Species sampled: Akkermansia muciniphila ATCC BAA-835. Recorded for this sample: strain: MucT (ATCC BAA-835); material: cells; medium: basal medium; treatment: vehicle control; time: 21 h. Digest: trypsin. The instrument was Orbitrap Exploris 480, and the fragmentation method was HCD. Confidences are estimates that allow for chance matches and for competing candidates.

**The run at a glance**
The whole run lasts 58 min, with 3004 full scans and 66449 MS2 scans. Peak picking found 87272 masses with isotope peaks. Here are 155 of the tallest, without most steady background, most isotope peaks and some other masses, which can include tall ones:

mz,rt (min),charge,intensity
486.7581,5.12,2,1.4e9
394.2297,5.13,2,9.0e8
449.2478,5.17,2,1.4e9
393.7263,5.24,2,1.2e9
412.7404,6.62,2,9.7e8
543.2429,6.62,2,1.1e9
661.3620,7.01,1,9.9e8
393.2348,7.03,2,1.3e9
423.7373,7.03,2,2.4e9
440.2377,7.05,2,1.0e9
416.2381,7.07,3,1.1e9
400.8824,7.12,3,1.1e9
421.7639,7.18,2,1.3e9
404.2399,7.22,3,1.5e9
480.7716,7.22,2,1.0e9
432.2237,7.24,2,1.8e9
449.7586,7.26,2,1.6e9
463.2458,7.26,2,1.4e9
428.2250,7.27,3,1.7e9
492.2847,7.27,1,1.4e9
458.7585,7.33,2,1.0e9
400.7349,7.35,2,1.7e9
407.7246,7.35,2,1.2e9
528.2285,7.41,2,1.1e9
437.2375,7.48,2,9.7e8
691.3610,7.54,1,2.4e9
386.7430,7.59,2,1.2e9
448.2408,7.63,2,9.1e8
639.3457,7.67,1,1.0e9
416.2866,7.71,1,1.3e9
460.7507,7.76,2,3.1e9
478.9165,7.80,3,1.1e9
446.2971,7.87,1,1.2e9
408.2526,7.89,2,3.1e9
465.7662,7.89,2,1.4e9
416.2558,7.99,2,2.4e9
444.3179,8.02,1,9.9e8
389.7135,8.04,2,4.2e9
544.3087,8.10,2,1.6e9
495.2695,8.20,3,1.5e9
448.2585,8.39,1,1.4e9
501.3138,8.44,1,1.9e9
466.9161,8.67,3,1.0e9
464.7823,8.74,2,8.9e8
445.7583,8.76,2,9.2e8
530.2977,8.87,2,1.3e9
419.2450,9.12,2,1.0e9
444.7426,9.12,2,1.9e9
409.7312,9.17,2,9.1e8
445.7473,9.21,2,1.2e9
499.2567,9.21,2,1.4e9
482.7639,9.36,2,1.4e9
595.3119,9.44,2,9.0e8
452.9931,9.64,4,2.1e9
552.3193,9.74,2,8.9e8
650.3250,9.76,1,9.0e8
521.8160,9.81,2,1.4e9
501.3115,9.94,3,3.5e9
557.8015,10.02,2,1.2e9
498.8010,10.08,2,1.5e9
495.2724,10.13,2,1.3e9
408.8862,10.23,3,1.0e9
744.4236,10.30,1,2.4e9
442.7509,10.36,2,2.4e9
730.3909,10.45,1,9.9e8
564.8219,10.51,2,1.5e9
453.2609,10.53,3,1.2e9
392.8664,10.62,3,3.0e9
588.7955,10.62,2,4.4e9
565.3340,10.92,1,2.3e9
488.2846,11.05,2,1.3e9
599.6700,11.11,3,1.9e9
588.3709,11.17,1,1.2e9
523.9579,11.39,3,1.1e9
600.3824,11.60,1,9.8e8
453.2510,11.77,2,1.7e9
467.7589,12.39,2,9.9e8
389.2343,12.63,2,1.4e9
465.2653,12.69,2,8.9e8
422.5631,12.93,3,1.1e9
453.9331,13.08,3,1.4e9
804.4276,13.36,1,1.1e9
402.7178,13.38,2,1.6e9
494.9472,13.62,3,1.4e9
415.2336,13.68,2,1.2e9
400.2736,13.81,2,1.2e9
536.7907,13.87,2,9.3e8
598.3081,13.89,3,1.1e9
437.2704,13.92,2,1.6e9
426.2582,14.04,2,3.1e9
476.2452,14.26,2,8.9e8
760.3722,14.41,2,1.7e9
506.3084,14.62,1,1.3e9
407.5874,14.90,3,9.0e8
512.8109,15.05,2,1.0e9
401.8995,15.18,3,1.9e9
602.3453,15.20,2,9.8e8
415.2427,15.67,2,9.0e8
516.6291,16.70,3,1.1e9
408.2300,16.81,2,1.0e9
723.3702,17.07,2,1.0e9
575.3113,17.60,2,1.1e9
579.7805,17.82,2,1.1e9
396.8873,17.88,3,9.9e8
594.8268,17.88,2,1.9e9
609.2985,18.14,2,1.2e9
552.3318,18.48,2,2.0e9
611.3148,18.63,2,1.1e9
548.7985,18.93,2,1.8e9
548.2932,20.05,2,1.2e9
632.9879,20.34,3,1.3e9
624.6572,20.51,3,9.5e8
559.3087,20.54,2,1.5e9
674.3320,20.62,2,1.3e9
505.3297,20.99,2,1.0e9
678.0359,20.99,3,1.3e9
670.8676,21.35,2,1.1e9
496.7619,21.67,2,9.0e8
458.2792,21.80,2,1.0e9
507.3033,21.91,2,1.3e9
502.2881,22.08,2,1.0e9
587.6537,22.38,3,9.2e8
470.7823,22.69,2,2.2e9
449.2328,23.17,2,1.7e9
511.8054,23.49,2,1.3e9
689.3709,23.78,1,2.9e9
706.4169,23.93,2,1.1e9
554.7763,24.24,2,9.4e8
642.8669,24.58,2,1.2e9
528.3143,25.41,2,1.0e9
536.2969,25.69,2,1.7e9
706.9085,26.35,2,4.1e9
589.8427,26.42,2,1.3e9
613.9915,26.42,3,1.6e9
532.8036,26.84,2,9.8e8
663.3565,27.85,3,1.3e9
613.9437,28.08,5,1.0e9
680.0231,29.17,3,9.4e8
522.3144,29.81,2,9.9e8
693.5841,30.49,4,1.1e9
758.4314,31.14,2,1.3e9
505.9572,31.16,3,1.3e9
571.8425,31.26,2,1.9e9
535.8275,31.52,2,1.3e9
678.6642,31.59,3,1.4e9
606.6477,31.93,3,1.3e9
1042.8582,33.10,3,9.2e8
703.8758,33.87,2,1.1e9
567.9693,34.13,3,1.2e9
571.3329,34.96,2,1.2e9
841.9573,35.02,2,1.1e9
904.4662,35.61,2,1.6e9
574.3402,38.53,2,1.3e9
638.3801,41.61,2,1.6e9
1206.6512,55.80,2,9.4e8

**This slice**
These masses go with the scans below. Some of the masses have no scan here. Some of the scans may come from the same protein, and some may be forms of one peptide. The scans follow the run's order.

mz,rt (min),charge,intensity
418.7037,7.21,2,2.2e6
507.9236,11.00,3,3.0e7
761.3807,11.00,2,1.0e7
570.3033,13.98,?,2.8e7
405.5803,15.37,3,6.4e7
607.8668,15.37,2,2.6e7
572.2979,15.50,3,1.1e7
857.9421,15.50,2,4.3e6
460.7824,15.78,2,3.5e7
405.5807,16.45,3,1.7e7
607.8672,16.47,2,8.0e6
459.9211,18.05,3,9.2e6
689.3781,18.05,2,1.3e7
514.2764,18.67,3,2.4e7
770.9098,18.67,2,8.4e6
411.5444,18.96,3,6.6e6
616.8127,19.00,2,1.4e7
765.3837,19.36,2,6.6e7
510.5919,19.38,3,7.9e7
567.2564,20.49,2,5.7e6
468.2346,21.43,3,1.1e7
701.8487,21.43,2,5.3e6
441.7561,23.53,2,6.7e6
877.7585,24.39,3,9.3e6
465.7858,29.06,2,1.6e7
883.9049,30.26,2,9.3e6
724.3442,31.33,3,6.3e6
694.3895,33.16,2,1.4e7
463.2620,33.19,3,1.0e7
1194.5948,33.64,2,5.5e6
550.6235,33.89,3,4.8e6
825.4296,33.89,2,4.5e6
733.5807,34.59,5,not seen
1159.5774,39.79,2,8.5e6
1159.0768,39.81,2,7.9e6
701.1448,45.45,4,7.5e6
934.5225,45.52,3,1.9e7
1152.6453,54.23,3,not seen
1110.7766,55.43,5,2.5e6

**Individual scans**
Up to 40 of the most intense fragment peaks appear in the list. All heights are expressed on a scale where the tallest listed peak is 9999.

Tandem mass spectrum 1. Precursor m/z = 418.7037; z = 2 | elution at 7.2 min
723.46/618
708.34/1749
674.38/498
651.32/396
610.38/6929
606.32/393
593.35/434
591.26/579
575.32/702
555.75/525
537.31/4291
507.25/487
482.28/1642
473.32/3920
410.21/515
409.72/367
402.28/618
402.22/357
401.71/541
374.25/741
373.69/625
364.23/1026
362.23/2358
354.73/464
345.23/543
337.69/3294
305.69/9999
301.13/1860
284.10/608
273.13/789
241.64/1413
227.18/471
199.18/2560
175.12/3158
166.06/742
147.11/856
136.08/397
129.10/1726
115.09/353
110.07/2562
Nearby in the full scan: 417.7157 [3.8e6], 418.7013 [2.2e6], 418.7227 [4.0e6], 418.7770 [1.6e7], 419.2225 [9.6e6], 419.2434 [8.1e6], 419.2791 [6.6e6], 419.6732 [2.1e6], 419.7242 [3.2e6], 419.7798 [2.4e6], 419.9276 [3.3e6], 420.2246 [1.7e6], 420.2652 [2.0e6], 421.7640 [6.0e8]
Matched peaks: -
Suggested sequence: none found
Several fragments fit a peptide of similar m/z: IIHAVRK [z=2] - y1 = 147.11; b2 = 227.18; b3 = 364.23; y3 = 402.28; y4 = 473.32; y5 = 610.38; y6 = 723.46

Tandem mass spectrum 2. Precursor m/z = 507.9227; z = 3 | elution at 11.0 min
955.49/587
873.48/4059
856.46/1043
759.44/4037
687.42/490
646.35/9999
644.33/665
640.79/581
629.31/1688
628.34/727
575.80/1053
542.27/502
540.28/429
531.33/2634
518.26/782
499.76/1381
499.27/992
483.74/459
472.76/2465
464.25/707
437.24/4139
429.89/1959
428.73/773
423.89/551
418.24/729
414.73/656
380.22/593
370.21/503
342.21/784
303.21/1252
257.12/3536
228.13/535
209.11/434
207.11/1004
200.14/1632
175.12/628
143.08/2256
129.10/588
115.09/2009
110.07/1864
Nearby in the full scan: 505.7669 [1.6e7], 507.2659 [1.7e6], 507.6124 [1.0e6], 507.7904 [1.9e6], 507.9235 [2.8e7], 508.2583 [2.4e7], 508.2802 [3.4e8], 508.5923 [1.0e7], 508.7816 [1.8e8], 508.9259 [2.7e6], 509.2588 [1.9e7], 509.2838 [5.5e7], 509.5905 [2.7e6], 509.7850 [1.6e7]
Matched peaks: y11+++ = 429.89; imm(H) = 110.07; y5 = 629.31; y10++ = 575.80; a2 = 207.11; y11++ = 644.33; y1 = 175.12; y4 = 542.27; y8++ = 483.74; y9++ = 540.28
Suggested sequence: SFHAILSHSTHER (prob. 0.90)
Protein: MnmC-like methyltransferase domain-containing protein (Amuc_0693, B2UPZ5)
Probably co-isolated: AANIDLDRK [z=2] - b2 = 143.08; b3 = 257.12; y2 = 303.21; b4 = 370.21; y3 = 418.24; y4 = 531.33; y5 = 646.35; y6 = 759.44; y7 = 873.48

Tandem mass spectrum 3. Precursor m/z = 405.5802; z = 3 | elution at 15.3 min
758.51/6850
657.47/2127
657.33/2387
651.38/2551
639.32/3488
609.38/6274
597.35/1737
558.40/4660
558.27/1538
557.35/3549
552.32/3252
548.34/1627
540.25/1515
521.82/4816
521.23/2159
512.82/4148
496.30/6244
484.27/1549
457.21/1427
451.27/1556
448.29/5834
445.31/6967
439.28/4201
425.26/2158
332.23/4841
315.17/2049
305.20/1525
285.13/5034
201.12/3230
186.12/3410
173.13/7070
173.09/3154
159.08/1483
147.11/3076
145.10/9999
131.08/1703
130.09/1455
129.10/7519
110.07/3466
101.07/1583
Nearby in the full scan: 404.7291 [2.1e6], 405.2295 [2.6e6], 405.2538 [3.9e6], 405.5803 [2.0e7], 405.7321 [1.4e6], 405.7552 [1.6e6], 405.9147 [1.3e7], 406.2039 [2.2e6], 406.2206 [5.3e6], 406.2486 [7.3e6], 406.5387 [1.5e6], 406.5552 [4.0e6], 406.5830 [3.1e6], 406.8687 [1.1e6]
Matched peaks: a2 = 145.10; y1-H2O = 129.10; int(TV-CO) = 173.13; y4 = 445.31; y7 = 758.51; y8++ = 448.29; int(FH) = 285.13; y3 = 332.23; y9++ = 521.82; y5 = 558.40; y8-H2O++ = 439.28; y9-H2O++ = 512.82; y10++ = 557.35; b6-H2O = 639.32; imm(H) = 110.07; int(GK) = 186.12; int(TV) = 201.12; b2 = 173.09; y1 = 147.11; b6 = 657.33; y6 = 657.47; y10-H2O++ = 548.34; int(HTVI) = 451.27; b5 = 558.27; b5-H2O = 540.25; y1-NH3 = 130.09; b4 = 457.21
Suggested sequence: TAFHTVILGKK (prob. 0.99)
Protein: MnmC-like methyltransferase domain-containing protein (Amuc_0693, B2UPZ5)

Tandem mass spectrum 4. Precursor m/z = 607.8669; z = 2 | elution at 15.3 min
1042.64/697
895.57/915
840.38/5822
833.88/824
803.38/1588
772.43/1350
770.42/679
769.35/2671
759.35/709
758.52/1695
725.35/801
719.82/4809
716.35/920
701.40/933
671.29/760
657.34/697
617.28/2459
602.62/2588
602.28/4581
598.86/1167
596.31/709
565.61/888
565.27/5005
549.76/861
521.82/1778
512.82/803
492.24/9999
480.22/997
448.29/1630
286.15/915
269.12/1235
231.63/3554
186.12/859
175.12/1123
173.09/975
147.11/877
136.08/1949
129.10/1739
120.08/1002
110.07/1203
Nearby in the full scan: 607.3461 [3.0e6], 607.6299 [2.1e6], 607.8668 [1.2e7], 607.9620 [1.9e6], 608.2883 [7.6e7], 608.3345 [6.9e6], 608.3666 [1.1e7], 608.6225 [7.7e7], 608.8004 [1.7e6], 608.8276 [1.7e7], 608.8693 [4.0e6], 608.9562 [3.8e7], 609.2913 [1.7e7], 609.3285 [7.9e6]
Same neutral mass as scan 3, at another charge and at about the same time. Recurring here: scan 3's b2, b6, y1, y7, y8++ and y9++.
Matched peaks: y9++ = 521.82; y1-H2O = 129.10; y7 = 758.52; y8++ = 448.29; imm(H) = 110.07; p-H2O++ = 598.86; imm(F) = 120.08; b2 = 173.09; y8 = 895.57; y1 = 147.11; y9-H2O++ = 512.82; y9 = 1042.64; b6 = 657.34; b7 = 770.42
Suggested sequence: TAFHTVILGKK (prob. 0.99)
Protein: MnmC-like methyltransferase domain-containing protein (Amuc_0693, B2UPZ5)

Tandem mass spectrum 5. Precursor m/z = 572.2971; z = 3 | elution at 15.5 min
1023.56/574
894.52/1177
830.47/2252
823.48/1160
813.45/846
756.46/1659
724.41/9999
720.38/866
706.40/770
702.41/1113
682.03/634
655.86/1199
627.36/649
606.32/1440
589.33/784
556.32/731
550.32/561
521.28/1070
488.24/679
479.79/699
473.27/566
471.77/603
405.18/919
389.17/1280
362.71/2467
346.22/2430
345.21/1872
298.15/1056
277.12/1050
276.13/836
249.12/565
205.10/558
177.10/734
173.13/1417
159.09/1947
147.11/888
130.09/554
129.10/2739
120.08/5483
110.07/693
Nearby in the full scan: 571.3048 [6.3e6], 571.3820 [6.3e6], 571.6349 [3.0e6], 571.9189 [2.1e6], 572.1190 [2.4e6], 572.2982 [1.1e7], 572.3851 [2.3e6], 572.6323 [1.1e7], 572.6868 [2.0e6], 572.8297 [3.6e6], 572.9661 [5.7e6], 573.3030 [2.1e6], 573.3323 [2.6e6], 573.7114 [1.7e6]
Matched peaks: y7 = 724.41; imm(F) = 120.08; y1-H2O = 129.10; y7++ = 362.71; y12++ = 606.32; int(STEA) = 389.17; y13++ = 655.86; y9 = 894.52; y8 = 823.48; int(PASHK) = 521.28; int(FE) = 277.12; b4 = 405.18; y1 = 147.11; y14++ = 720.38; b3 = 276.13; y7-H2O = 706.40; int(GF-CO) = 177.10; y5 = 556.32; imm(H) = 110.07; y6 = 627.36; y10 = 1023.56; int(FE-CO) = 249.12; int(GF) = 205.10; y1-NH3 = 130.09
Suggested sequence: AGFEVSTEAVPASHKGK (prob. 0.99)
Protein: MnmC-like methyltransferase domain-containing protein (Amuc_0693, B2UPZ5)

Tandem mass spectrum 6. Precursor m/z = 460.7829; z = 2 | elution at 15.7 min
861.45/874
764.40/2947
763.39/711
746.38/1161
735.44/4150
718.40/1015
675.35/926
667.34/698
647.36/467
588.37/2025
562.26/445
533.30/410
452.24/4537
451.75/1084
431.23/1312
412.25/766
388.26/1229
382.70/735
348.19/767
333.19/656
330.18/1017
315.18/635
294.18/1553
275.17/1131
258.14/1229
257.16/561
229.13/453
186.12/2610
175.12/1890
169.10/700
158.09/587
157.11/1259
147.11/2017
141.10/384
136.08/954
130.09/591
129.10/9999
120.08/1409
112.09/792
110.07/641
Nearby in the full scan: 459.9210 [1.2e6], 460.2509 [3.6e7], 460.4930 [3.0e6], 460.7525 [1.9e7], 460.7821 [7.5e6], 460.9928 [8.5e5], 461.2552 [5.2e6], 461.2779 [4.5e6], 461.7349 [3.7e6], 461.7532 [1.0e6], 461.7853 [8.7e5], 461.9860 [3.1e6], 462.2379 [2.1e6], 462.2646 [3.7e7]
Matched peaks: y1-H2O = 129.10; y6 = 735.44; b2 = 186.12; y5 = 588.37; y1 = 147.11; imm(F) = 120.08; y2-NH3 = 258.14; y3 = 388.26; y2 = 275.17; int(FSI-H2O) = 330.18; int(FSI) = 348.19; b2-NH3 = 169.10; b3 = 333.19; b3-H2O = 315.18; y1-NH3 = 130.09; y2-H2O = 257.16; b5 = 533.30
Suggested sequence: GKFSIIQK (prob. 0.99)
Protein: ErfK/YbiS/YcfS/YnhG family protein (Amuc_0515, B2UNY3)

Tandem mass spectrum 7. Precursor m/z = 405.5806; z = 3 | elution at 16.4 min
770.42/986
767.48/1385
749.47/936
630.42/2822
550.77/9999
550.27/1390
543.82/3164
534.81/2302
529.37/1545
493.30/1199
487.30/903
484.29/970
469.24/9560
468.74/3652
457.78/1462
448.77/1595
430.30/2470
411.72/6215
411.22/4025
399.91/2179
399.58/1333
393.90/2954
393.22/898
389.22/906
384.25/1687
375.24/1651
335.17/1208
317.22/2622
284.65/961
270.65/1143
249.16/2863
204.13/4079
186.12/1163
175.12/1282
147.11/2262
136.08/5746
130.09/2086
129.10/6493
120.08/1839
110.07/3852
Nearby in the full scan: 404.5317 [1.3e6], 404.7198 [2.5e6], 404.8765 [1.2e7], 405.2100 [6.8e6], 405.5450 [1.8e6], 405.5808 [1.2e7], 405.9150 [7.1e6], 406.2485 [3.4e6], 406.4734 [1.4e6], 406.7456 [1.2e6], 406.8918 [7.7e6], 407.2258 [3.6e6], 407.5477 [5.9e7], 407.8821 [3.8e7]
Matched peaks: y1-H2O = 129.10; y2 = 204.13; imm(H) = 110.07; y10++ = 543.82; y6 = 630.42; y3 = 317.22; y4 = 430.30; b10++ = 534.81; y1 = 147.11; p-NH3+++ = 399.91; y1-NH3 = 130.09; imm(F) = 120.08; y7-H2O++ = 375.24; y8-H2O++ = 448.77; y5 = 529.37; y8++ = 457.78; y7 = 767.48; p-H2O+++ = 399.58; b6-NH3++ = 335.17; y9++ = 493.30; y2-H2O = 186.12; y9-H2O++ = 484.29; b5-NH3++ = 284.65; y7-H2O = 749.47; b7++ = 393.22
Suggested sequence: KTAFHTVILGK (prob. 0.99)
Protein: MnmC-like methyltransferase domain-containing protein (Amuc_0693, B2UPZ5)

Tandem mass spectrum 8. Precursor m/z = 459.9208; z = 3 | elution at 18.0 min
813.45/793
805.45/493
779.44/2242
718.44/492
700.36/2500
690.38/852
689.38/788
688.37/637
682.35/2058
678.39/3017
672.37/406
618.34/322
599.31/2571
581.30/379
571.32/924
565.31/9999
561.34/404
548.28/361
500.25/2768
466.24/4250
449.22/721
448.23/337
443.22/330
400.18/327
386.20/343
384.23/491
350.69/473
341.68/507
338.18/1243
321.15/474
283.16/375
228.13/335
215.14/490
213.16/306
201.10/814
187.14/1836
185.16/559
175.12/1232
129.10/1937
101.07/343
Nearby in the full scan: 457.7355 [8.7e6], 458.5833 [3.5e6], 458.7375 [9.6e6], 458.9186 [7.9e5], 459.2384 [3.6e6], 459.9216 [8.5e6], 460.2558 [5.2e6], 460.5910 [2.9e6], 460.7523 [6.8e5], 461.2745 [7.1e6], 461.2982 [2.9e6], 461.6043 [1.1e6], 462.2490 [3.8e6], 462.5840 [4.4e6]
Matched peaks: y4 = 565.31; y3 = 466.24; y5 = 678.39; b6 = 500.25; b7 = 599.31; b8 = 700.36; y6 = 779.44; b8-H2O = 682.35; int(TI-CO) = 187.14; y2 = 338.18; y1 = 175.12; a7 = 571.32; b9 = 813.45; p++ = 689.38; y3-NH3 = 449.22; int(IV-CO) = 185.16; b8-H2O++ = 341.68; int(TI) = 215.14; y2-NH3 = 321.15; b8++ = 350.69; a8 = 672.37; b7-H2O = 581.30; y4++ = 283.16; y4-NH3 = 548.28; b4 = 386.20; imm(Q) = 101.07; y3-H2O = 448.23; int(VQ) = 228.13; b5 = 443.22; int(IV) = 213.16
Suggested sequence: KAADGGVTIVQYR (prob. 0.99)
Protein: Thiamine-phosphate synthase (thiE, B2UP54)

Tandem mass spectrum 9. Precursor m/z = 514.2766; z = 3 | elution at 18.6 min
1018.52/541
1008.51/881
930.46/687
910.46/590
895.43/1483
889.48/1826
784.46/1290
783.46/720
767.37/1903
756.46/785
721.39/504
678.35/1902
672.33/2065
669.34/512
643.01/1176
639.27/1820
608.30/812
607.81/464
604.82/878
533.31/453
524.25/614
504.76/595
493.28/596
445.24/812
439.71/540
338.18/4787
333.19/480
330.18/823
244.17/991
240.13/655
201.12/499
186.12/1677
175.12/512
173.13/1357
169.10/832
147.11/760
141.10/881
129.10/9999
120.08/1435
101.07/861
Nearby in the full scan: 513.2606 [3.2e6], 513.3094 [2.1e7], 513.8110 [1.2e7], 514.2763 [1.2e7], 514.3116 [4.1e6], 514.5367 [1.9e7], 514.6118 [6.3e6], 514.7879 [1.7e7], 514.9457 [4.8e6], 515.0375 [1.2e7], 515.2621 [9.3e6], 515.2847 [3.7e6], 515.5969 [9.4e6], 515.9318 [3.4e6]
Against scan 6, this peptide measures about 620.26 Da heavier. The peaks in common include that scan's b2, b3 and b5. Shifted by that mass: scan 6's y1 to 767.37 (y6 here), y2 to 895.43 (y7 here), y3 to 1008.51 (y8 here).
Matched peaks: y2 = 338.18; y6 = 767.37; y11++ = 678.35; y5 = 639.27; b2 = 186.12; y7 = 895.43; imm(F) = 120.08; int(SI-CO) = 173.13; y8 = 1008.51; y10++ = 604.82; imm(Q) = 101.07; b2-NH3 = 169.10; y4 = 524.25; y8++ = 504.76; y7-NH3++ = 439.71; y1 = 175.12; y11-H2O++ = 669.34; int(SI) = 201.12; b3 = 333.19; b5 = 533.31
Suggested sequence: GKFSIIQKDADYR (prob. 0.99)
Protein: ErfK/YbiS/YcfS/YnhG family protein (Amuc_0515, B2UNY3)
Probably co-isolated: KPAKDQEQLKPALDAFQK [z=4] - y1 = 147.11; y4 = 493.28; y5 = 608.30; y6 = 721.39; y8 = 889.48

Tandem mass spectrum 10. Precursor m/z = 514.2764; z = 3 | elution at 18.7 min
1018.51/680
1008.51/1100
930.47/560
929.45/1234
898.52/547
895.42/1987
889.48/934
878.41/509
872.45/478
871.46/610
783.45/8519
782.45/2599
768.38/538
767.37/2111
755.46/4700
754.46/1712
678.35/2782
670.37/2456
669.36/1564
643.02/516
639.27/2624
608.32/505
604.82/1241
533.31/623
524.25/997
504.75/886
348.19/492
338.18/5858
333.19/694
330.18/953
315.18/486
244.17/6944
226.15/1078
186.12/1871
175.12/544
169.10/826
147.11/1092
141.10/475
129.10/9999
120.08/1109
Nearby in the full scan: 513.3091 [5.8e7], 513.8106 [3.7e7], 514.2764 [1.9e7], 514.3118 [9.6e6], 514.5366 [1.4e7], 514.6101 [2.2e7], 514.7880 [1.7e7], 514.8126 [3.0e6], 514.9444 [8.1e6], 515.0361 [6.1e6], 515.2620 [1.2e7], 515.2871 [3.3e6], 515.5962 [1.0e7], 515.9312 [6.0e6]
Same precursor as scan 9 and at about the same time. Shared peaks include that scan's y4, y5, y6, y7, y8, y8++, y10++ and y11++.
Matched peaks: y2 = 338.18; y11++ = 678.35; y5 = 639.27; y6 = 767.37; y7 = 895.42; b2 = 186.12; y10++ = 604.82; imm(F) = 120.08; y8 = 1008.51; y4 = 524.25; int(FSI-H2O) = 330.18; y8++ = 504.75; b2-NH3 = 169.10; b3 = 333.19; b5 = 533.31; y1 = 175.12; int(FSI) = 348.19; b3-H2O = 315.18
Suggested sequence: GKFSIIQKDADYR (prob. 0.99)
Protein: ErfK/YbiS/YcfS/YnhG family protein (Amuc_0515, B2UNY3)

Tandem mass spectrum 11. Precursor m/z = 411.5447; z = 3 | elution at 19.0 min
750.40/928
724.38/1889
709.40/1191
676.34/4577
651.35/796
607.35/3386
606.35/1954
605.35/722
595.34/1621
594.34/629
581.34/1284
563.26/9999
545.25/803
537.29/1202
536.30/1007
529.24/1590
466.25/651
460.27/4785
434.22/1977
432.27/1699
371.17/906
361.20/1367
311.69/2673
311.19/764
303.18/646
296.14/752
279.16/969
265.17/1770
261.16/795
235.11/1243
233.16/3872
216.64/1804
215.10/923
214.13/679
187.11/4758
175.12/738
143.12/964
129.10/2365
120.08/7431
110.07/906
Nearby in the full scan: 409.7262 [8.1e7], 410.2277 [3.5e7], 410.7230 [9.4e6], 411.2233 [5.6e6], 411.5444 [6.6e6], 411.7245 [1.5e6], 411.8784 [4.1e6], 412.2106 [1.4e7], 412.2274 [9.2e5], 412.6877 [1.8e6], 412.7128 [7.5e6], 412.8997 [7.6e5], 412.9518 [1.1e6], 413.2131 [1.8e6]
Matched peaks: imm(F) = 120.08; b4 = 460.27; a4 = 432.27; y5 = 529.24; b3 = 361.20; b5++ = 279.16; imm(H) = 110.07; y3 = 371.17; int(SAH) = 296.14; b2 = 214.13
Suggested sequence: GRFVPFSAHQS (prob. 0.99)
Protein: MnmC-like methyltransferase domain-containing protein (Amuc_0693, B2UPZ5)

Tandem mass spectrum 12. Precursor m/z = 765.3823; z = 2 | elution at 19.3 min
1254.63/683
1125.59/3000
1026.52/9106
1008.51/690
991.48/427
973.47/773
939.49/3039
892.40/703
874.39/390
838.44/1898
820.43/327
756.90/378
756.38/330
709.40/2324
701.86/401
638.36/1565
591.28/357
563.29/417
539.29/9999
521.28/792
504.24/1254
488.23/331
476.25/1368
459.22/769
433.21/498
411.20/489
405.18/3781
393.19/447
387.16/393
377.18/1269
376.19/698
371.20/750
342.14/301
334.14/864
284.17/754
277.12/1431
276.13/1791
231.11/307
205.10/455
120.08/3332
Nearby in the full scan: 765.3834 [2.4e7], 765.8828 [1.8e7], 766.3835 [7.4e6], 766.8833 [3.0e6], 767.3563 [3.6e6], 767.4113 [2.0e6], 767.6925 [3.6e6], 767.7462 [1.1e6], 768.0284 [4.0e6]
Against scan 5, the neutral mass is about 185.12 Da lighter. Shared peaks include that scan's b3 and b4. Shifted by that mass: that scan's y5 to 371.20 (y3 here), y7 to 539.29 (y5 here), y8 to 638.36 (y6 here), y9 to 709.40 (y7 here), y10 to 838.44 (y8 here).
Matched peaks: y5 = 539.29; y10 = 1026.52; b4 = 405.18; imm(F) = 120.08; y9 = 939.49; y11 = 1125.59; y7 = 709.40; y8 = 838.44; b3 = 276.13; y6 = 638.36; int(FE) = 277.12; a5 = 476.25; a4 = 377.18; b5 = 504.24; int(GFE) = 334.14; y5-H2O = 521.28; b10-H2O = 973.47; y2 = 284.17; y3 = 371.20; b9 = 892.40; int(FEV) = 376.19; y10-H2O = 1008.51; y12 = 1254.63; int(GFEV) = 433.21; int(GF) = 205.10; int(PASH) = 393.19; b10 = 991.48; b4-H2O = 387.16; b9-H2O = 874.39; b6 = 591.28; p-H2O++ = 756.38; y8-H2O = 820.43
Suggested sequence: AGFEVSTEAVPASHK (prob. 0.99)
Protein: MnmC-like methyltransferase domain-containing protein (Amuc_0693, B2UPZ5)

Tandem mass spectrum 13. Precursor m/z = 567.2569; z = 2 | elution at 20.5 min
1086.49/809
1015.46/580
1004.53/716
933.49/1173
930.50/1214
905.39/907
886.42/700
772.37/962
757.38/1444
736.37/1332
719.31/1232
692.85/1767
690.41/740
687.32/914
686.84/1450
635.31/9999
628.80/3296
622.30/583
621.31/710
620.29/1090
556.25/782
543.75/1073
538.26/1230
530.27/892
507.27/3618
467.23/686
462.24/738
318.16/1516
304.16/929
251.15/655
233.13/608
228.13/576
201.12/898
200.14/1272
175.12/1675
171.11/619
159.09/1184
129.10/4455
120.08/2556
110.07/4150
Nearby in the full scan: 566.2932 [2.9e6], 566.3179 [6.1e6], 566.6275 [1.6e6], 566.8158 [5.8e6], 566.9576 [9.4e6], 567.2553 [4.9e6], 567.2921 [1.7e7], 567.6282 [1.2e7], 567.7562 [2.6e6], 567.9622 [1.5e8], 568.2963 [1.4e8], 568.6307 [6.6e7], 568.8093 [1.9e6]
Matched peaks: imm(H) = 110.07; y1 = 175.12; y5 = 719.31; imm(W) = 159.09; y2 = 304.16; y6 = 905.39; a2 = 201.12; y4 = 556.25
Suggested sequence: DIWYHDER (prob. 0.99)
Protein: ErfK/YbiS/YcfS/YnhG family protein (Amuc_0515, B2UNY3)

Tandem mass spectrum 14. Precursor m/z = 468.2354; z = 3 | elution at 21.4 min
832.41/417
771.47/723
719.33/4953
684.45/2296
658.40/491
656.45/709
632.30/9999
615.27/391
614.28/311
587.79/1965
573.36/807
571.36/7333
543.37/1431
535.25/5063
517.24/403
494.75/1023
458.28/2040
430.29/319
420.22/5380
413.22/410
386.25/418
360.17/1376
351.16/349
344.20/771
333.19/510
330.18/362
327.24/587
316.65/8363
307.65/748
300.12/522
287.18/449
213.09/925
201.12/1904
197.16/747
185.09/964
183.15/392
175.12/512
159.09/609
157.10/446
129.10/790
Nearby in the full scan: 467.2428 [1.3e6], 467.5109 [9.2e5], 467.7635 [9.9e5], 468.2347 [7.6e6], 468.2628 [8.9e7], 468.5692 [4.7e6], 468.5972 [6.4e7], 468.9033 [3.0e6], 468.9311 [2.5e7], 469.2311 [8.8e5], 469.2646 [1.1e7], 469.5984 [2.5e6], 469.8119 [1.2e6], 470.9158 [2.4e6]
Matched peaks: y8++ = 587.79; a2 = 201.12; y7++ = 494.75; imm(W) = 159.09; y1 = 175.12; y4++ = 287.18; y6++ = 413.22
Suggested sequence: DIWYHDERIR (prob. 0.90)
Protein: ErfK/YbiS/YcfS/YnhG family protein (Amuc_0515, B2UNY3)
Probably co-isolated: KVVMIISPDSTGR [z=3] - b3 = 327.24; y3 = 333.19; y4 = 420.22; b4 = 458.28; y5 = 535.25; b5 = 571.36; y6 = 632.30; b6 = 684.45; y7 = 719.33; b7 = 771.47; y8 = 832.41

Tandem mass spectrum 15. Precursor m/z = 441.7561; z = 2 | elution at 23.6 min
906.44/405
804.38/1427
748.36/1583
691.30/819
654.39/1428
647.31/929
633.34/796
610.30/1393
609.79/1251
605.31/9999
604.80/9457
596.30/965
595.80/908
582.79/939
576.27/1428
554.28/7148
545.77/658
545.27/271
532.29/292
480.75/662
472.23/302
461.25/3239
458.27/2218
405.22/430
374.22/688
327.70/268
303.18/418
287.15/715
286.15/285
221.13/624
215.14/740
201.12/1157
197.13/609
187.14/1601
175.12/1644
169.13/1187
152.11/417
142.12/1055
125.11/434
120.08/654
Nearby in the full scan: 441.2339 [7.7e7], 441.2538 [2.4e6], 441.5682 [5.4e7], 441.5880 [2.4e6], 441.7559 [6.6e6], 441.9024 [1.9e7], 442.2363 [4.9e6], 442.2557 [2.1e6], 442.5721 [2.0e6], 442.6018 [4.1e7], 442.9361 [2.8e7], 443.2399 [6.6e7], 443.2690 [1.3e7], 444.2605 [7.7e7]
Matched peaks: y4 = 458.27; y1 = 175.12; y6 = 654.39; a2 = 201.12; y4-NH3++ = 221.13; y6++ = 327.70
Suggested sequence: DLPVPSVR (prob. 0.55)
Protein: Thiamine-phosphate synthase (thiE, B2UP54), if the peptide is right
Probably co-isolated: LTFRLDDSAQR [z=3] - b2 = 215.14; y2 = 303.18; y3 = 374.22; y4 = 461.25; y5 = 576.27; y6 = 691.30; y7 = 804.38

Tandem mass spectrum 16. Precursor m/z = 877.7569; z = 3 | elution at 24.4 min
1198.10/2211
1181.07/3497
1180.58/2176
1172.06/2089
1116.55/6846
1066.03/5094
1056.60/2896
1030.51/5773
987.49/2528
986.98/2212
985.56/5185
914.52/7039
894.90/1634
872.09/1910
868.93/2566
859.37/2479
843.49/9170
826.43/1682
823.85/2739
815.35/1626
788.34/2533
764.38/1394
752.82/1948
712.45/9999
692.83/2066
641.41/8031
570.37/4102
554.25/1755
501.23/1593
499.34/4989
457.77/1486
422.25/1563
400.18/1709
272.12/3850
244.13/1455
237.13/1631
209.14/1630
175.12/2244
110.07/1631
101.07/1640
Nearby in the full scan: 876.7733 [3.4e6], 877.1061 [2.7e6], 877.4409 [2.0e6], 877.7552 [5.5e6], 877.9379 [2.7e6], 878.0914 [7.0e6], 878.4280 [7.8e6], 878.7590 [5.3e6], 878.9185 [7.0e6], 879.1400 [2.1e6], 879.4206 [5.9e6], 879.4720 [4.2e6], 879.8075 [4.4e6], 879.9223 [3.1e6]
Matched peaks: y7 = 712.45; y8 = 843.49; y6 = 641.41; y9 = 914.52; y23++ = 1116.55; y21++ = 1030.51; y10 = 985.56; y22++ = 1066.03; y4 = 499.34; y5 = 570.37; b3 = 272.12; y24++ isotope = 1181.07; y11 = 1056.60; b17++ = 823.85; b16++ = 788.34; b18++ = 859.37; y1 = 175.12; y20++ = 986.98; y24++ = 1180.58; y24-NH3++ = 1172.06; b15++ = 752.82; p-NH3+++ = 872.09; b6-H2O = 554.25; b4 = 400.18; y17++ = 826.43; imm(Q) = 101.07; b19++ = 894.90; imm(H) = 110.07; b17-NH3++ = 815.35; b5 = 501.23; y8++ = 422.25; y9++ = 457.77; a3 = 244.13
Suggested sequence: DGVQTASSFSHGSNEAAAAMAAAPVKR (prob. 0.99)
Protein: MnmC-like methyltransferase domain-containing protein (Amuc_0693, B2UPZ5)

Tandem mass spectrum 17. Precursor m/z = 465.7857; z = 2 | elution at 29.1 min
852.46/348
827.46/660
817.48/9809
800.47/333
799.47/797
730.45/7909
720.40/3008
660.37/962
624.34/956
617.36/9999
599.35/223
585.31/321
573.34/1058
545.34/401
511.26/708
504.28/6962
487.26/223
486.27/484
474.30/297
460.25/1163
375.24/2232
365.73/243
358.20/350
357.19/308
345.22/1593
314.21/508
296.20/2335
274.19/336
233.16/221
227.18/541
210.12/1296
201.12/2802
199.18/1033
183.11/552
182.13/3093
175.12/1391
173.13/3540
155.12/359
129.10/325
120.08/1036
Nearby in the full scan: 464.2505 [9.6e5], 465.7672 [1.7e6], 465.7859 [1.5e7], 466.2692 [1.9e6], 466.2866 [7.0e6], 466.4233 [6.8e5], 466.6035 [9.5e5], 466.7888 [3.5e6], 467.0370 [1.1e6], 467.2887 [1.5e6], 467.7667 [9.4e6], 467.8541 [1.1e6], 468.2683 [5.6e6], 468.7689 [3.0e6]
Matched peaks: y5 = 617.36; y7 = 817.48; y6 = 730.45; y4 = 504.28; a2 = 173.13; b2 = 201.12; b3-H2O = 296.20; y3 = 375.24; y1 = 175.12; int(LL-CO) = 199.18; y7-H2O = 799.47; b2-H2O = 183.11; int(LL) = 227.18; b3 = 314.21; y4-H2O = 486.27; y2 = 274.19; y6++ = 365.73; y5-H2O = 599.35; y4-NH3 = 487.26
Suggested sequence: LSLLETVR (prob. 0.99)
Protein: Thiamine-phosphate synthase (thiE, B2UP54)

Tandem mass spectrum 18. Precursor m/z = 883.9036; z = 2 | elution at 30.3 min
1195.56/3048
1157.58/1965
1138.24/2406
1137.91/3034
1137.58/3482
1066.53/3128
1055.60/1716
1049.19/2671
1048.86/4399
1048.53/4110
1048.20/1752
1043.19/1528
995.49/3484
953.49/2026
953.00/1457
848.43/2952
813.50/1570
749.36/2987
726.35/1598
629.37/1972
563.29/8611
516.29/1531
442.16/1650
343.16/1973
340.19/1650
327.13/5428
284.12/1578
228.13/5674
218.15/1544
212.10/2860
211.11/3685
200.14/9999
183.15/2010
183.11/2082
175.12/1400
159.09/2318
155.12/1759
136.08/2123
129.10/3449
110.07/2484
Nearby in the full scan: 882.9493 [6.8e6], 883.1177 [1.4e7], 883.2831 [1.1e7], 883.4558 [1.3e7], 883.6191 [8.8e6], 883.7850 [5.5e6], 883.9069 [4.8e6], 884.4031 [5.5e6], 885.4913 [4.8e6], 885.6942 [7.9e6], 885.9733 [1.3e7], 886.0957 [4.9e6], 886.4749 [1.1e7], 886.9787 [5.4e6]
Matched peaks: y4 = 563.29; y9-H2O = 1048.53; y8 = 995.49; y9 = 1066.53; y10 = 1195.56; y6 = 749.36; y7 = 848.43; imm(Y) = 136.08; int(ADP) = 284.12; y1 = 175.12
Suggested sequence: YASSYEAFVADPQYR (prob. 0.99)
Protein: ErfK/YbiS/YcfS/YnhG family protein (Amuc_0515, B2UNY3)

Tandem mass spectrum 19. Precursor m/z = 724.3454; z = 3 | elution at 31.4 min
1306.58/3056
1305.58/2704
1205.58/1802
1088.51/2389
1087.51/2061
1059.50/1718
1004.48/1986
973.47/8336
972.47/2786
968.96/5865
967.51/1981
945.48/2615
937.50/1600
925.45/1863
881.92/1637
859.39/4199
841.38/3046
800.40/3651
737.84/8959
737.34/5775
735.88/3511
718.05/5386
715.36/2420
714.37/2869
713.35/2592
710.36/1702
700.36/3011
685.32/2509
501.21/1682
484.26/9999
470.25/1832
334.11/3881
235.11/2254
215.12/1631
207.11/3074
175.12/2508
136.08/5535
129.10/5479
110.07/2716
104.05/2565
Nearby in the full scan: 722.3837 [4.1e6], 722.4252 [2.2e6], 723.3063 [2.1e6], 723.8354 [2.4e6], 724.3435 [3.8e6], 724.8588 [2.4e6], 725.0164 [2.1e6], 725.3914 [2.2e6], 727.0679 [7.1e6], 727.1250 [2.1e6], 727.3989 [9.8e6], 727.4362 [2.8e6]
Matched peaks: y7++ = 484.26; y16++ = 968.96; imm(Y) = 136.08; y13++ = 800.40; y12++ = 735.88; a2 = 207.11; y11++ = 700.36; y1 = 175.12; b2 = 235.11; y17++ = 1004.48; y7 = 967.51; y15++ = 925.45; y14++ = 881.92
Suggested sequence: YASSYEAFVADPQYRFTR (prob. 0.99)
Protein: ErfK/YbiS/YcfS/YnhG family protein (Amuc_0515, B2UNY3)
Probably co-isolated: RGEVQDSSISMDLPTGMNPYGWHGTR [z=4] - y4 = 470.25; b6 = 685.32; y6 = 713.35; b8 = 859.39; b9 = 972.47; y8 = 973.47; b10 = 1059.50; y9 = 1087.51; b12 = 1305.58

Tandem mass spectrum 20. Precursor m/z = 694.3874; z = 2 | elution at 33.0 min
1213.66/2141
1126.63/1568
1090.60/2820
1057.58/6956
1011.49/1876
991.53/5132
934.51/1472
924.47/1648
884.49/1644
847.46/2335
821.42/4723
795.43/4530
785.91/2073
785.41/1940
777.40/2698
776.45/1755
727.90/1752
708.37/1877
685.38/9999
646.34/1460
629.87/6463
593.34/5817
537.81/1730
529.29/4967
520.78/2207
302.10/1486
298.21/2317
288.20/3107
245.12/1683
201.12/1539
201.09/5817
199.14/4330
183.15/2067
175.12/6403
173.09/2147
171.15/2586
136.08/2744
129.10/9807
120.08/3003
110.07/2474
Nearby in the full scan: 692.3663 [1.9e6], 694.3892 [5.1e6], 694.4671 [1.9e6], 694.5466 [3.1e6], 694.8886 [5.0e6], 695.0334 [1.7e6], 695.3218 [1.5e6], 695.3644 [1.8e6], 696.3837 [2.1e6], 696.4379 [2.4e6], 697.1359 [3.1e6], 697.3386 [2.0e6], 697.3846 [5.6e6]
Matched peaks: p-H2O++ = 685.38; y9-NH3 = 1057.58; y11++ = 629.87; y1 = 175.12; b2 = 201.09; y5 = 593.34; y9-NH3++ = 529.29; b7 = 795.43; imm(F) = 120.08; a2 = 173.09; b11 = 1213.66; y6 = 708.37; y9++ = 537.81; y2-NH3 = 245.12; b10 = 1126.63
Suggested sequence: EALPIRDFLASR (prob. 0.99)
Protein: Thiamine-phosphate synthase (thiE, B2UP54)

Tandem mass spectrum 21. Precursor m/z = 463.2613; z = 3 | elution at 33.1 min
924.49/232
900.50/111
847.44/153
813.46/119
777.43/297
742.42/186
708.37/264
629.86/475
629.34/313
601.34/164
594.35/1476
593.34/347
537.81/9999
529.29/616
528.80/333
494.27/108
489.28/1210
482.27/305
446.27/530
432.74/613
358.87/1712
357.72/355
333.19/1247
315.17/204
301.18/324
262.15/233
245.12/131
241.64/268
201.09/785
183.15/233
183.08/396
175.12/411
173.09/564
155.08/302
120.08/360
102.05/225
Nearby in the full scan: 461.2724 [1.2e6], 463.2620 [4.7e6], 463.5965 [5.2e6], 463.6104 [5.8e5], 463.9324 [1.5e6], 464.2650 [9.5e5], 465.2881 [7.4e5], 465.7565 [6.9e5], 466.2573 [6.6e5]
The same neutral mass as scan 20, at another charge and at about the same time. The peaks in common include that scan's b2, y1, y5, y6, y9++ and y11++.
Matched peaks: y9++ = 537.81; y9+++ = 358.87; y10++ = 594.35; y3 = 333.19; y8++ = 489.28; b2 = 201.09; y9-NH3++ = 529.29; y7++ = 432.74; a2 = 173.09; y4 = 446.27; y11++ = 629.86; y1 = 175.12; b2-H2O = 183.08; imm(F) = 120.08; y5 = 593.34; y9-H2O++ = 528.80; int(PIRDF) = 629.34; int(PIRD) = 482.27; b7-H2O = 777.43; y6 = 708.37; y2 = 262.15; b8-H2O = 924.49; a1 = 102.05; y3-H2O = 315.17; int(PIRDFL) = 742.42; y7-NH3 = 847.44; y2-NH3 = 245.12
Suggested sequence: EALPIRDFLASR (prob. 0.99)
Protein: Thiamine-phosphate synthase (thiE, B2UP54)

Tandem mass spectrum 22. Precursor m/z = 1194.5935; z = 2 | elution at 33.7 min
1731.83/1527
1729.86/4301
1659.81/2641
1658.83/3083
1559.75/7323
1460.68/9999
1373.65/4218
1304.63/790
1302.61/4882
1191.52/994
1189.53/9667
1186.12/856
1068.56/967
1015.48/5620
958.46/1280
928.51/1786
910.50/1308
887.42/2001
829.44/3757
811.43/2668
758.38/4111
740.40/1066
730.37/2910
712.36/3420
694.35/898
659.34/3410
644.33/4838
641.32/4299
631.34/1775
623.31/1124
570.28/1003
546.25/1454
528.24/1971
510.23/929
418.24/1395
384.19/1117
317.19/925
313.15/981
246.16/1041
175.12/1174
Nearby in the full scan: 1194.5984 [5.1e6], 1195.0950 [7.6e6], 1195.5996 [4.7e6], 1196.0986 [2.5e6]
Matched peaks: y14 = 1460.68; y11 = 1189.53; y15 = 1559.75; y10 = 1015.48; y12 = 1302.61; y6 = 644.33; y17 = 1729.86; b8-H2O = 641.32; y13 = 1373.65; y7 = 758.38; b10 = 829.44; b9-H2O = 712.36; b8 = 659.34; y16 = 1658.83; b9 = 730.37; b10-H2O = 811.43; y8 = 887.42; b7-H2O = 528.24; b11 = 928.51; a8 = 631.34; b7 = 546.25; y4 = 418.24; b11-H2O = 910.50; y9 = 958.46; y1 = 175.12; b5-H2O = 384.19; y2 = 246.16; b4-H2O = 313.15; b13-H2O = 1068.56; y3 = 317.19
Suggested sequence: ATGTASGIAVVSAIC(pam)GAENPETAAR (prob. 0.90)
Protein: Thiamine-phosphate synthase (thiE, B2UP54)

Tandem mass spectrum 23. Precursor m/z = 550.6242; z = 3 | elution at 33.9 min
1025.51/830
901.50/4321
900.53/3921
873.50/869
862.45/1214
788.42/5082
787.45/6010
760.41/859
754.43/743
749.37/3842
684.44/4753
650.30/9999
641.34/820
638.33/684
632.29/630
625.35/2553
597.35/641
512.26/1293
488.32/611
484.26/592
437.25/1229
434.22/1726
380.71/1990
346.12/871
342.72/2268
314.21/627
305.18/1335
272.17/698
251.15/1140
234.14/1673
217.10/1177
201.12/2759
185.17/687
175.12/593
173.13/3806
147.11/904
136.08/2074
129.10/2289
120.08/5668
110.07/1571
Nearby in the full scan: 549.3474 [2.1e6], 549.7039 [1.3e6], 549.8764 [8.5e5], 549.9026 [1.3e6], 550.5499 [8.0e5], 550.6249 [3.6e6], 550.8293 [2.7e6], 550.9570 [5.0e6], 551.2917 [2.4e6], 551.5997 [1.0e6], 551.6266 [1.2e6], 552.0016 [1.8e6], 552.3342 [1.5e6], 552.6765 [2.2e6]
Matched peaks: y6 = 650.30; imm(F) = 120.08; y7 = 749.37; b5 = 625.35; y1-H2O = 129.10; imm(Y) = 136.08; y4 = 434.22; y2 = 234.14; imm(H) = 110.07; y3 = 305.18; b4 = 512.26; y8 = 862.45; int(LH) = 251.15; y1 = 147.11; int(TDE) = 346.12; y9 = 1025.51; y11++ = 638.33; a5 = 597.35; y6-H2O = 632.29; a4 = 484.26
Suggested sequence: FNLHLYLVTDEASK (prob. 0.99)
Protein: Thiamine-phosphate synthase (thiE, B2UP54)
Probably co-isolated: SLICPVVLTR [z=2] - y1 = 175.12; b2 = 201.12; b3 = 314.21; y4 = 488.32; y6 = 684.44; y7 = 787.45; y8 = 900.53

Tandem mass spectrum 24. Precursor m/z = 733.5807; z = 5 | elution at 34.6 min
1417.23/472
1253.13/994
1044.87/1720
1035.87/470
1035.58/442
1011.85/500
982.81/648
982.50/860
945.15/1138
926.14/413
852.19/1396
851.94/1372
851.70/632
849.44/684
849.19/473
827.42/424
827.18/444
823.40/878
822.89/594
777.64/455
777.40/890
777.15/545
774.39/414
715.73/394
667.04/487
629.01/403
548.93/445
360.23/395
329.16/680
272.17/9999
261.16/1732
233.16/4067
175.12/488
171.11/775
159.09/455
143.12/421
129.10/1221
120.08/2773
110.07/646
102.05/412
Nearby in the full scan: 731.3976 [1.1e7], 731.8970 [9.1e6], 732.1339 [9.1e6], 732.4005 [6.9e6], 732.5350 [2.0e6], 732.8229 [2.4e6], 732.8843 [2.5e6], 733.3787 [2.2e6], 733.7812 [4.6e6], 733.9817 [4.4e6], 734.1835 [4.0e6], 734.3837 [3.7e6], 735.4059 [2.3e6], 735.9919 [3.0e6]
Matched peaks: y2 = 272.17; a2 = 233.16; imm(F) = 120.08; b2 = 261.16; int(VA) = 171.11; b14++ = 849.44; int(PCK) = 329.16; imm(H) = 110.07; y1 = 175.12; imm(W) = 159.09; int(VA-CO) = 143.12; y22+++ = 926.14; imm(E) = 102.05; b3 = 360.23
Suggested sequence: FIVAEPCKPLIYWHKELMNQERPGFLHDPR (prob. 0.60)
Protein: MnmC-like methyltransferase domain-containing protein (Amuc_0693, B2UPZ5), if the peptide is right

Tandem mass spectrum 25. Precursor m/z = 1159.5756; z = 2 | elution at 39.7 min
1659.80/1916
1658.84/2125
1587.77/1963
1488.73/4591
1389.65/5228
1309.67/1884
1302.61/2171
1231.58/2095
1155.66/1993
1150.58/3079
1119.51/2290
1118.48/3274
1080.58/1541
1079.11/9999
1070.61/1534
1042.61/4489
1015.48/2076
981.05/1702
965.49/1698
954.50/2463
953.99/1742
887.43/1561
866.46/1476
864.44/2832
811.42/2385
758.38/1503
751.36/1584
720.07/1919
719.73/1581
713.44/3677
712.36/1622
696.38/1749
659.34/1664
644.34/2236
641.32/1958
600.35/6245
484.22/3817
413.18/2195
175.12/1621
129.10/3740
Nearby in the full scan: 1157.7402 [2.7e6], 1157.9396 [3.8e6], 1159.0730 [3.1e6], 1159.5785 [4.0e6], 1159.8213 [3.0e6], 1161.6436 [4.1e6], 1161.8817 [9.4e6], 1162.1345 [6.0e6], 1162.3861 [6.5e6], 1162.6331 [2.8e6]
Matched peaks: y14 = 1389.65; y15 = 1488.73; y11 = 1118.48; p-NH3++ = 1150.58; b10-H2O = 811.42; y6 = 644.34; y13 = 1302.61; y17 = 1658.84; y12 = 1231.58; y10 = 1015.48; y16 = 1587.77; b8-H2O = 641.32; b8 = 659.34; b9-H2O = 712.36; y1 = 175.12; y8 = 887.43; y7 = 758.38
Suggested sequence: ATGTASGIAVVSAICGAENPETAAR via the M+1 peak (prob. 0.99)
Protein: Thiamine-phosphate synthase (thiE, B2UP54)

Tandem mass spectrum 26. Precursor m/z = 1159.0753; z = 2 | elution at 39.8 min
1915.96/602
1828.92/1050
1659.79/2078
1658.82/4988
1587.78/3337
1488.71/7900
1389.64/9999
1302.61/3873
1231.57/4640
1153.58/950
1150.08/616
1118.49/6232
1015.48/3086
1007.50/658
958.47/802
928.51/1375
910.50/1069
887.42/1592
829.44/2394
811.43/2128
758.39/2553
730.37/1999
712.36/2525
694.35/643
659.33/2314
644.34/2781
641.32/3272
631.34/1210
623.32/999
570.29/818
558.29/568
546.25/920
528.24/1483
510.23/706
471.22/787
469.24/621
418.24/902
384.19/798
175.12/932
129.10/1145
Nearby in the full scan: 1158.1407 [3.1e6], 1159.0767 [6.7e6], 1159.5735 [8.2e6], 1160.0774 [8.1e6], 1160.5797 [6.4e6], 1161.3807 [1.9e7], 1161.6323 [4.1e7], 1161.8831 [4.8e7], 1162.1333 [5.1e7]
Compared with scan 22, the neutral mass is about 71.04 Da lighter. Shared peaks include scan 22's b10, b11, y1, y4, y6, y7, y8 and y10. Shifted by that mass: scan 22's y11 to 1118.49, y12 to 1231.57, y13 to 1302.61, y14 to 1389.64, y15 to 1488.71.
Matched peaks: y14 = 1389.64; y15 = 1488.71; y11 = 1118.49; y17 = 1658.82; y12 = 1231.57; y13 = 1302.61; y16 = 1587.78; b8-H2O = 641.32; y10 = 1015.48; y6 = 644.34; y7 = 758.39; b9-H2O = 712.36; b10 = 829.44; b8 = 659.33; b10-H2O = 811.43; b9 = 730.37; y8 = 887.42; b7-H2O = 528.24; b11 = 928.51; a8 = 631.34; b11-H2O = 910.50; y19 = 1828.92; y1 = 175.12; b7 = 546.25; y4 = 418.24; b5-H2O = 384.19; b6-H2O = 471.22; p-H2O++ = 1150.08; y20 = 1915.96
Suggested sequence: ATGTASGIAVVSAICGAENPETAAR (prob. 0.99)
Protein: Thiamine-phosphate synthase (thiE, B2UP54)

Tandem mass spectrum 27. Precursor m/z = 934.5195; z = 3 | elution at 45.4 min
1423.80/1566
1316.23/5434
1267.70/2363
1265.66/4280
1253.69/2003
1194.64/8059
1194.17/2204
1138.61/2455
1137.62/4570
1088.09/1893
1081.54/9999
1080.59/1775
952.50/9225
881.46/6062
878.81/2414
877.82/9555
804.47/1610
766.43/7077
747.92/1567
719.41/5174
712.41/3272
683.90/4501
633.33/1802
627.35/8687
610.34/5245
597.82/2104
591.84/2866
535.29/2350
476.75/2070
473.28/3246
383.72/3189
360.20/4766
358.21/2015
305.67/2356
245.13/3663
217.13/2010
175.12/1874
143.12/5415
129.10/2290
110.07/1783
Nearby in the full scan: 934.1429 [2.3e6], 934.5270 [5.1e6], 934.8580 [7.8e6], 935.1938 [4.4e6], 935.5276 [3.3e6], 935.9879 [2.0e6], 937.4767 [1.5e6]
Matched peaks: y10 = 1081.54; y24+++ = 877.82; y9 = 952.50; y7 = 766.43; y8 = 881.46; y24++ = 1316.23; a2 = 143.12; y5 = 610.34; y3 = 360.20; y21++ = 1137.62; y12 = 1265.66; int(PF) = 245.13; b13++ = 712.41; y4 = 473.28; y7++ = 383.72; y23++ = 1267.70; y5++ = 305.67; y22++ = 1194.17; y11++ = 597.82; y9++ = 476.75; int(IPF) = 358.21; int(PF-CO) = 217.13; y20++ = 1088.09; y1 = 175.12; y12++ = 633.33; imm(H) = 110.07; b15++ = 804.47; b13 = 1423.80
Suggested sequence: GIPFIVNNRIDLALALEADGVHIGQR (prob. 0.99)
Protein: Thiamine-phosphate synthase (thiE, B2UP54)

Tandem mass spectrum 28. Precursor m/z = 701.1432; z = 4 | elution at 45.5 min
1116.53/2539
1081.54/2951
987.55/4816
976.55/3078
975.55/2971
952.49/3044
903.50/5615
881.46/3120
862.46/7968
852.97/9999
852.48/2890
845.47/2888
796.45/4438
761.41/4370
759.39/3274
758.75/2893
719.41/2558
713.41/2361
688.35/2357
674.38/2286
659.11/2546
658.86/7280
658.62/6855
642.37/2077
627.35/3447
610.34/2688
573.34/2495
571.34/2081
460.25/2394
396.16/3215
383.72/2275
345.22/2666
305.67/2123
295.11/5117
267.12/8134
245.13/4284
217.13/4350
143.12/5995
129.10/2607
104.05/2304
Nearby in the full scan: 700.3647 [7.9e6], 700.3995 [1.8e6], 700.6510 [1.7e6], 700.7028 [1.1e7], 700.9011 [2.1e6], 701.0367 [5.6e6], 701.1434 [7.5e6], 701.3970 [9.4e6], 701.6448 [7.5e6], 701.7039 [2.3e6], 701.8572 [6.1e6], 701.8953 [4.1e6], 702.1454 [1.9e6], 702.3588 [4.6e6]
Same neutral mass as scan 27, at another charge and at about the same time. The peaks in common include scan 27's y5, y5++, y7++, y8, y9 and y10.
Matched peaks: y24++++ isotope = 658.86; y24++++ = 658.62; a2 = 143.12; y22+++ = 796.45; y8 = 881.46; y9 = 952.49; y10 = 1081.54; y21+++ = 758.75; y23+++ = 845.47; y5 = 610.34; y24++++ 2nd isotope = 659.11; y13+++ = 460.25; y7++ = 383.72; y5++ = 305.67
Suggested sequence: GIPFIVNNRIDLALALEADGVHIGQR (prob. 0.90)
Protein: Thiamine-phosphate synthase (thiE, B2UP54)

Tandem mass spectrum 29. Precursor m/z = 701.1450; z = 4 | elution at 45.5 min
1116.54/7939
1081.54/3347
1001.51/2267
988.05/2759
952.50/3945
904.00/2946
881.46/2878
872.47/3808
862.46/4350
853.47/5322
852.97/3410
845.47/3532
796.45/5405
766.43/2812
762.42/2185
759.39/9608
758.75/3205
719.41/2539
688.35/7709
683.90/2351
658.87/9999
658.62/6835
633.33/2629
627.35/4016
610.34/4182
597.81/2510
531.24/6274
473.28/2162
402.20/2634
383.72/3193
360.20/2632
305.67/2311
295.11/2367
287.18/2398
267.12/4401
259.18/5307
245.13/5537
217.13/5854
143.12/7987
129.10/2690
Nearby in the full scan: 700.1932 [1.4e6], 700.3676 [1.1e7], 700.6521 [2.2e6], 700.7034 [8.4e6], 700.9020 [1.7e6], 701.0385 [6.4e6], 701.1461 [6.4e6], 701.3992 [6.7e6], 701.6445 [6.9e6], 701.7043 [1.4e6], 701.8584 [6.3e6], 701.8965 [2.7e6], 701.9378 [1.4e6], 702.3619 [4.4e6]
The same precursor as scan 28 and at about the same time. Shared peaks include that scan's y7++, y8, y9, y10, y21+++, y22+++, y23+++ and y24++++.
Matched peaks: y24++++ isotope = 658.87; a2 = 143.12; y24++++ = 658.62; y22+++ = 796.45; y5 = 610.34; y9 = 952.50; y23+++ = 845.47; y10 = 1081.54; y21+++ = 758.75; y7++ = 383.72; y8 = 881.46; y7 = 766.43; y3 = 360.20; y12++ = 633.33; y11++ = 597.81; y5++ = 305.67; y4 = 473.28
Suggested sequence: GIPFIVNNRIDLALALEADGVHIGQR (prob. 0.90)
Protein: Thiamine-phosphate synthase (thiE, B2UP54)

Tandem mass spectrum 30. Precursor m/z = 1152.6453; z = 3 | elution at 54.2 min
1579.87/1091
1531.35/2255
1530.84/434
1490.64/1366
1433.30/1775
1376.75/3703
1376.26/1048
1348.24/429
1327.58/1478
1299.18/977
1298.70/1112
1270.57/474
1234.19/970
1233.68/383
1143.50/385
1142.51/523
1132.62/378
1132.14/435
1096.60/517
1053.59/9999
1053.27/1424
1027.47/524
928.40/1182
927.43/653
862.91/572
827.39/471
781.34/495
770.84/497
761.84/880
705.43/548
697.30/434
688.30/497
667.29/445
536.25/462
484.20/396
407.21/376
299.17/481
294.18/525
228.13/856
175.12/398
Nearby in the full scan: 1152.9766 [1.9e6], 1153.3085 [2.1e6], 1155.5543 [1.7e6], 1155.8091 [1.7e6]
Matched peaks: y25++ isotope = 1234.19; b2 = 228.13; b7 = 705.43; b3 = 299.17; y31++ = 1530.84; y1 = 175.12; y25++ = 1233.68
Suggested sequence: LNAPPVLGVEGFAALASQSPLPVVAIGGLDAERAR (prob. 0.60)
Protein: Thiamine-phosphate synthase (thiE, B2UP54), if the peptide is right
Probably co-isolated: MHTNPPSDVGNAATFIAEIYGQDVFNMETMR [z=3] - y3 = 407.21; b4 = 484.20; y4 = 536.25; y5 = 667.29; y6 = 781.34; y7 = 928.40; y8 = 1027.47; y11 = 1327.58; y12 = 1490.64

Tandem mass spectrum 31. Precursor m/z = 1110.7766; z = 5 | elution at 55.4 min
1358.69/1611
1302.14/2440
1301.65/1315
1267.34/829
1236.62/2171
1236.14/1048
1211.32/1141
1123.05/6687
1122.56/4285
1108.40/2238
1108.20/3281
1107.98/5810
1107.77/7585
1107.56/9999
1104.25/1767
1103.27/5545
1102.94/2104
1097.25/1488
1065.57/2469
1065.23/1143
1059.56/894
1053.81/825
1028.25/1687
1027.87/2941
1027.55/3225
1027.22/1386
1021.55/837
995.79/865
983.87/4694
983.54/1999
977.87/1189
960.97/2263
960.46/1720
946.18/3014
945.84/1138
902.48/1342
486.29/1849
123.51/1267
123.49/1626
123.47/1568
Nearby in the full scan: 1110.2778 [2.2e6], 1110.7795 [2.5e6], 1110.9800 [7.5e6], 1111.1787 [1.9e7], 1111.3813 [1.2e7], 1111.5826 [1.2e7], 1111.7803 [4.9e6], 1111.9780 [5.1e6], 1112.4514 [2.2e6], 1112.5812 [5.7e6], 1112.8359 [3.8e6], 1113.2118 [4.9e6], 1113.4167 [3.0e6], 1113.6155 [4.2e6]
Matched peaks: -
Suggested sequence: not identified

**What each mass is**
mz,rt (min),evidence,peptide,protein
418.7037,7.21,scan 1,not assigned,-
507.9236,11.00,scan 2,SFHAILSHSTHER,MnmC-like methyltransferase domain-containing protein (B2UPZ5)
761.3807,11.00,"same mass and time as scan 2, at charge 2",SFHAILSHSTHER,MnmC-like methyltransferase domain-containing protein (B2UPZ5)
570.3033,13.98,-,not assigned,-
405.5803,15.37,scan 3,TAFHTVILGKK,MnmC-like methyltransferase domain-containing protein (B2UPZ5)
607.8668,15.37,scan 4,TAFHTVILGKK,MnmC-like methyltransferase domain-containing protein (B2UPZ5)
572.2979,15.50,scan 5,AGFEVSTEAVPASHKGK,MnmC-like methyltransferase domain-containing protein (B2UPZ5)
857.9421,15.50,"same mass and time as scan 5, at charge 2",AGFEVSTEAVPASHKGK,MnmC-like methyltransferase domain-containing protein (B2UPZ5)
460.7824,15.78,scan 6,GKFSIIQK,ErfK/YbiS/YcfS/YnhG family protein (B2UNY3)
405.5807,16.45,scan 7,KTAFHTVILGK,MnmC-like methyltransferase domain-containing protein (B2UPZ5)
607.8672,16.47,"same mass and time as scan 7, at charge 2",KTAFHTVILGK,MnmC-like methyltransferase domain-containing protein (B2UPZ5)
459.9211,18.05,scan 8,KAADGGVTIVQYR,thiE
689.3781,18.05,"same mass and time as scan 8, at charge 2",KAADGGVTIVQYR,thiE
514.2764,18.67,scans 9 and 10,GKFSIIQKDADYR,ErfK/YbiS/YcfS/YnhG family protein (B2UNY3)
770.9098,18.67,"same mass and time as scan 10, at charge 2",GKFSIIQKDADYR,ErfK/YbiS/YcfS/YnhG family protein (B2UNY3)
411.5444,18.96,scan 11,GRFVPFSAHQS,MnmC-like methyltransferase domain-containing protein (B2UPZ5)
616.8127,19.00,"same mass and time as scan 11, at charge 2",GRFVPFSAHQS,MnmC-like methyltransferase domain-containing protein (B2UPZ5)
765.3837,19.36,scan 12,AGFEVSTEAVPASHK,MnmC-like methyltransferase domain-containing protein (B2UPZ5)
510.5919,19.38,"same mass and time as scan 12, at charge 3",AGFEVSTEAVPASHK,MnmC-like methyltransferase domain-containing protein (B2UPZ5)
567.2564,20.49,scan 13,DIWYHDER,ErfK/YbiS/YcfS/YnhG family protein (B2UNY3)
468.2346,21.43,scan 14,DIWYHDERIR,ErfK/YbiS/YcfS/YnhG family protein (B2UNY3)
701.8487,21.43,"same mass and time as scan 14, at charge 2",DIWYHDERIR,ErfK/YbiS/YcfS/YnhG family protein (B2UNY3)
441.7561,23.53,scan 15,DLPVPSVR (uncertain),"thiE, if the peptide is right"
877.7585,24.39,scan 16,DGVQTASSFSHGSNEAAAAMAAAPVKR,MnmC-like methyltransferase domain-containing protein (B2UPZ5)
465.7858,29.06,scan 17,LSLLETVR,thiE
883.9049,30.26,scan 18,YASSYEAFVADPQYR,ErfK/YbiS/YcfS/YnhG family protein (B2UNY3)
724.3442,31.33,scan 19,YASSYEAFVADPQYRFTR,ErfK/YbiS/YcfS/YnhG family protein (B2UNY3)
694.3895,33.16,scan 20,EALPIRDFLASR,thiE
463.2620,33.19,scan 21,EALPIRDFLASR,thiE
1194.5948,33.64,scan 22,ATGTASGIAVVSAIC(pam)GAENPETAAR,thiE
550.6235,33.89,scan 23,FNLHLYLVTDEASK,thiE
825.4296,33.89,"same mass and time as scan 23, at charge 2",FNLHLYLVTDEASK,thiE
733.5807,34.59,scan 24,FIVAEPCKPLIYWHKELMNQERPGFLHDPR (uncertain),"MnmC-like methyltransferase domain-containing protein (B2UPZ5), if the peptide is right"
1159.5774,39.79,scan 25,ATGTASGIAVVSAICGAENPETAAR via the M+1 peak,thiE
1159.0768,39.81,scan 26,ATGTASGIAVVSAICGAENPETAAR,thiE
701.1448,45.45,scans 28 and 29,GIPFIVNNRIDLALALEADGVHIGQR,thiE
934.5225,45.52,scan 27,GIPFIVNNRIDLALALEADGVHIGQR,thiE
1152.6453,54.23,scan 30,LNAPPVLGVEGFAALASQSPLPVVAIGGLDAERAR (uncertain),"thiE, if the peptide is right"
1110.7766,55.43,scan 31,not assigned,-

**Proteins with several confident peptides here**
- Scans 2, 3, 4, 5, 7, 11, 12 and 16: 7 peptides of MnmC-like methyltransferase domain-containing protein (Amuc_0693, B2UPZ5). These scans cover residues 32-58, 136-148 and 187-226 of its 226 residues. Scan 24 may belong here too.
- Scans 6, 9, 10, 13, 14, 18 and 19: 6 peptides of ErfK/YbiS/YcfS/YnhG family protein (Amuc_0515, B2UNY3). These scans cover residues 39-66 and 110-122 of its 209 residues.
- Scans 8, 17, 20, 21, 22, 23, 25, 26, 27, 28 and 29: 6 peptides of Thiamine-phosphate synthase (thiE, B2UP54). These scans cover residues 4-17, 20-40, 52-89 and 177-201 of its 204 residues. Scans 15 and 30 may belong here too.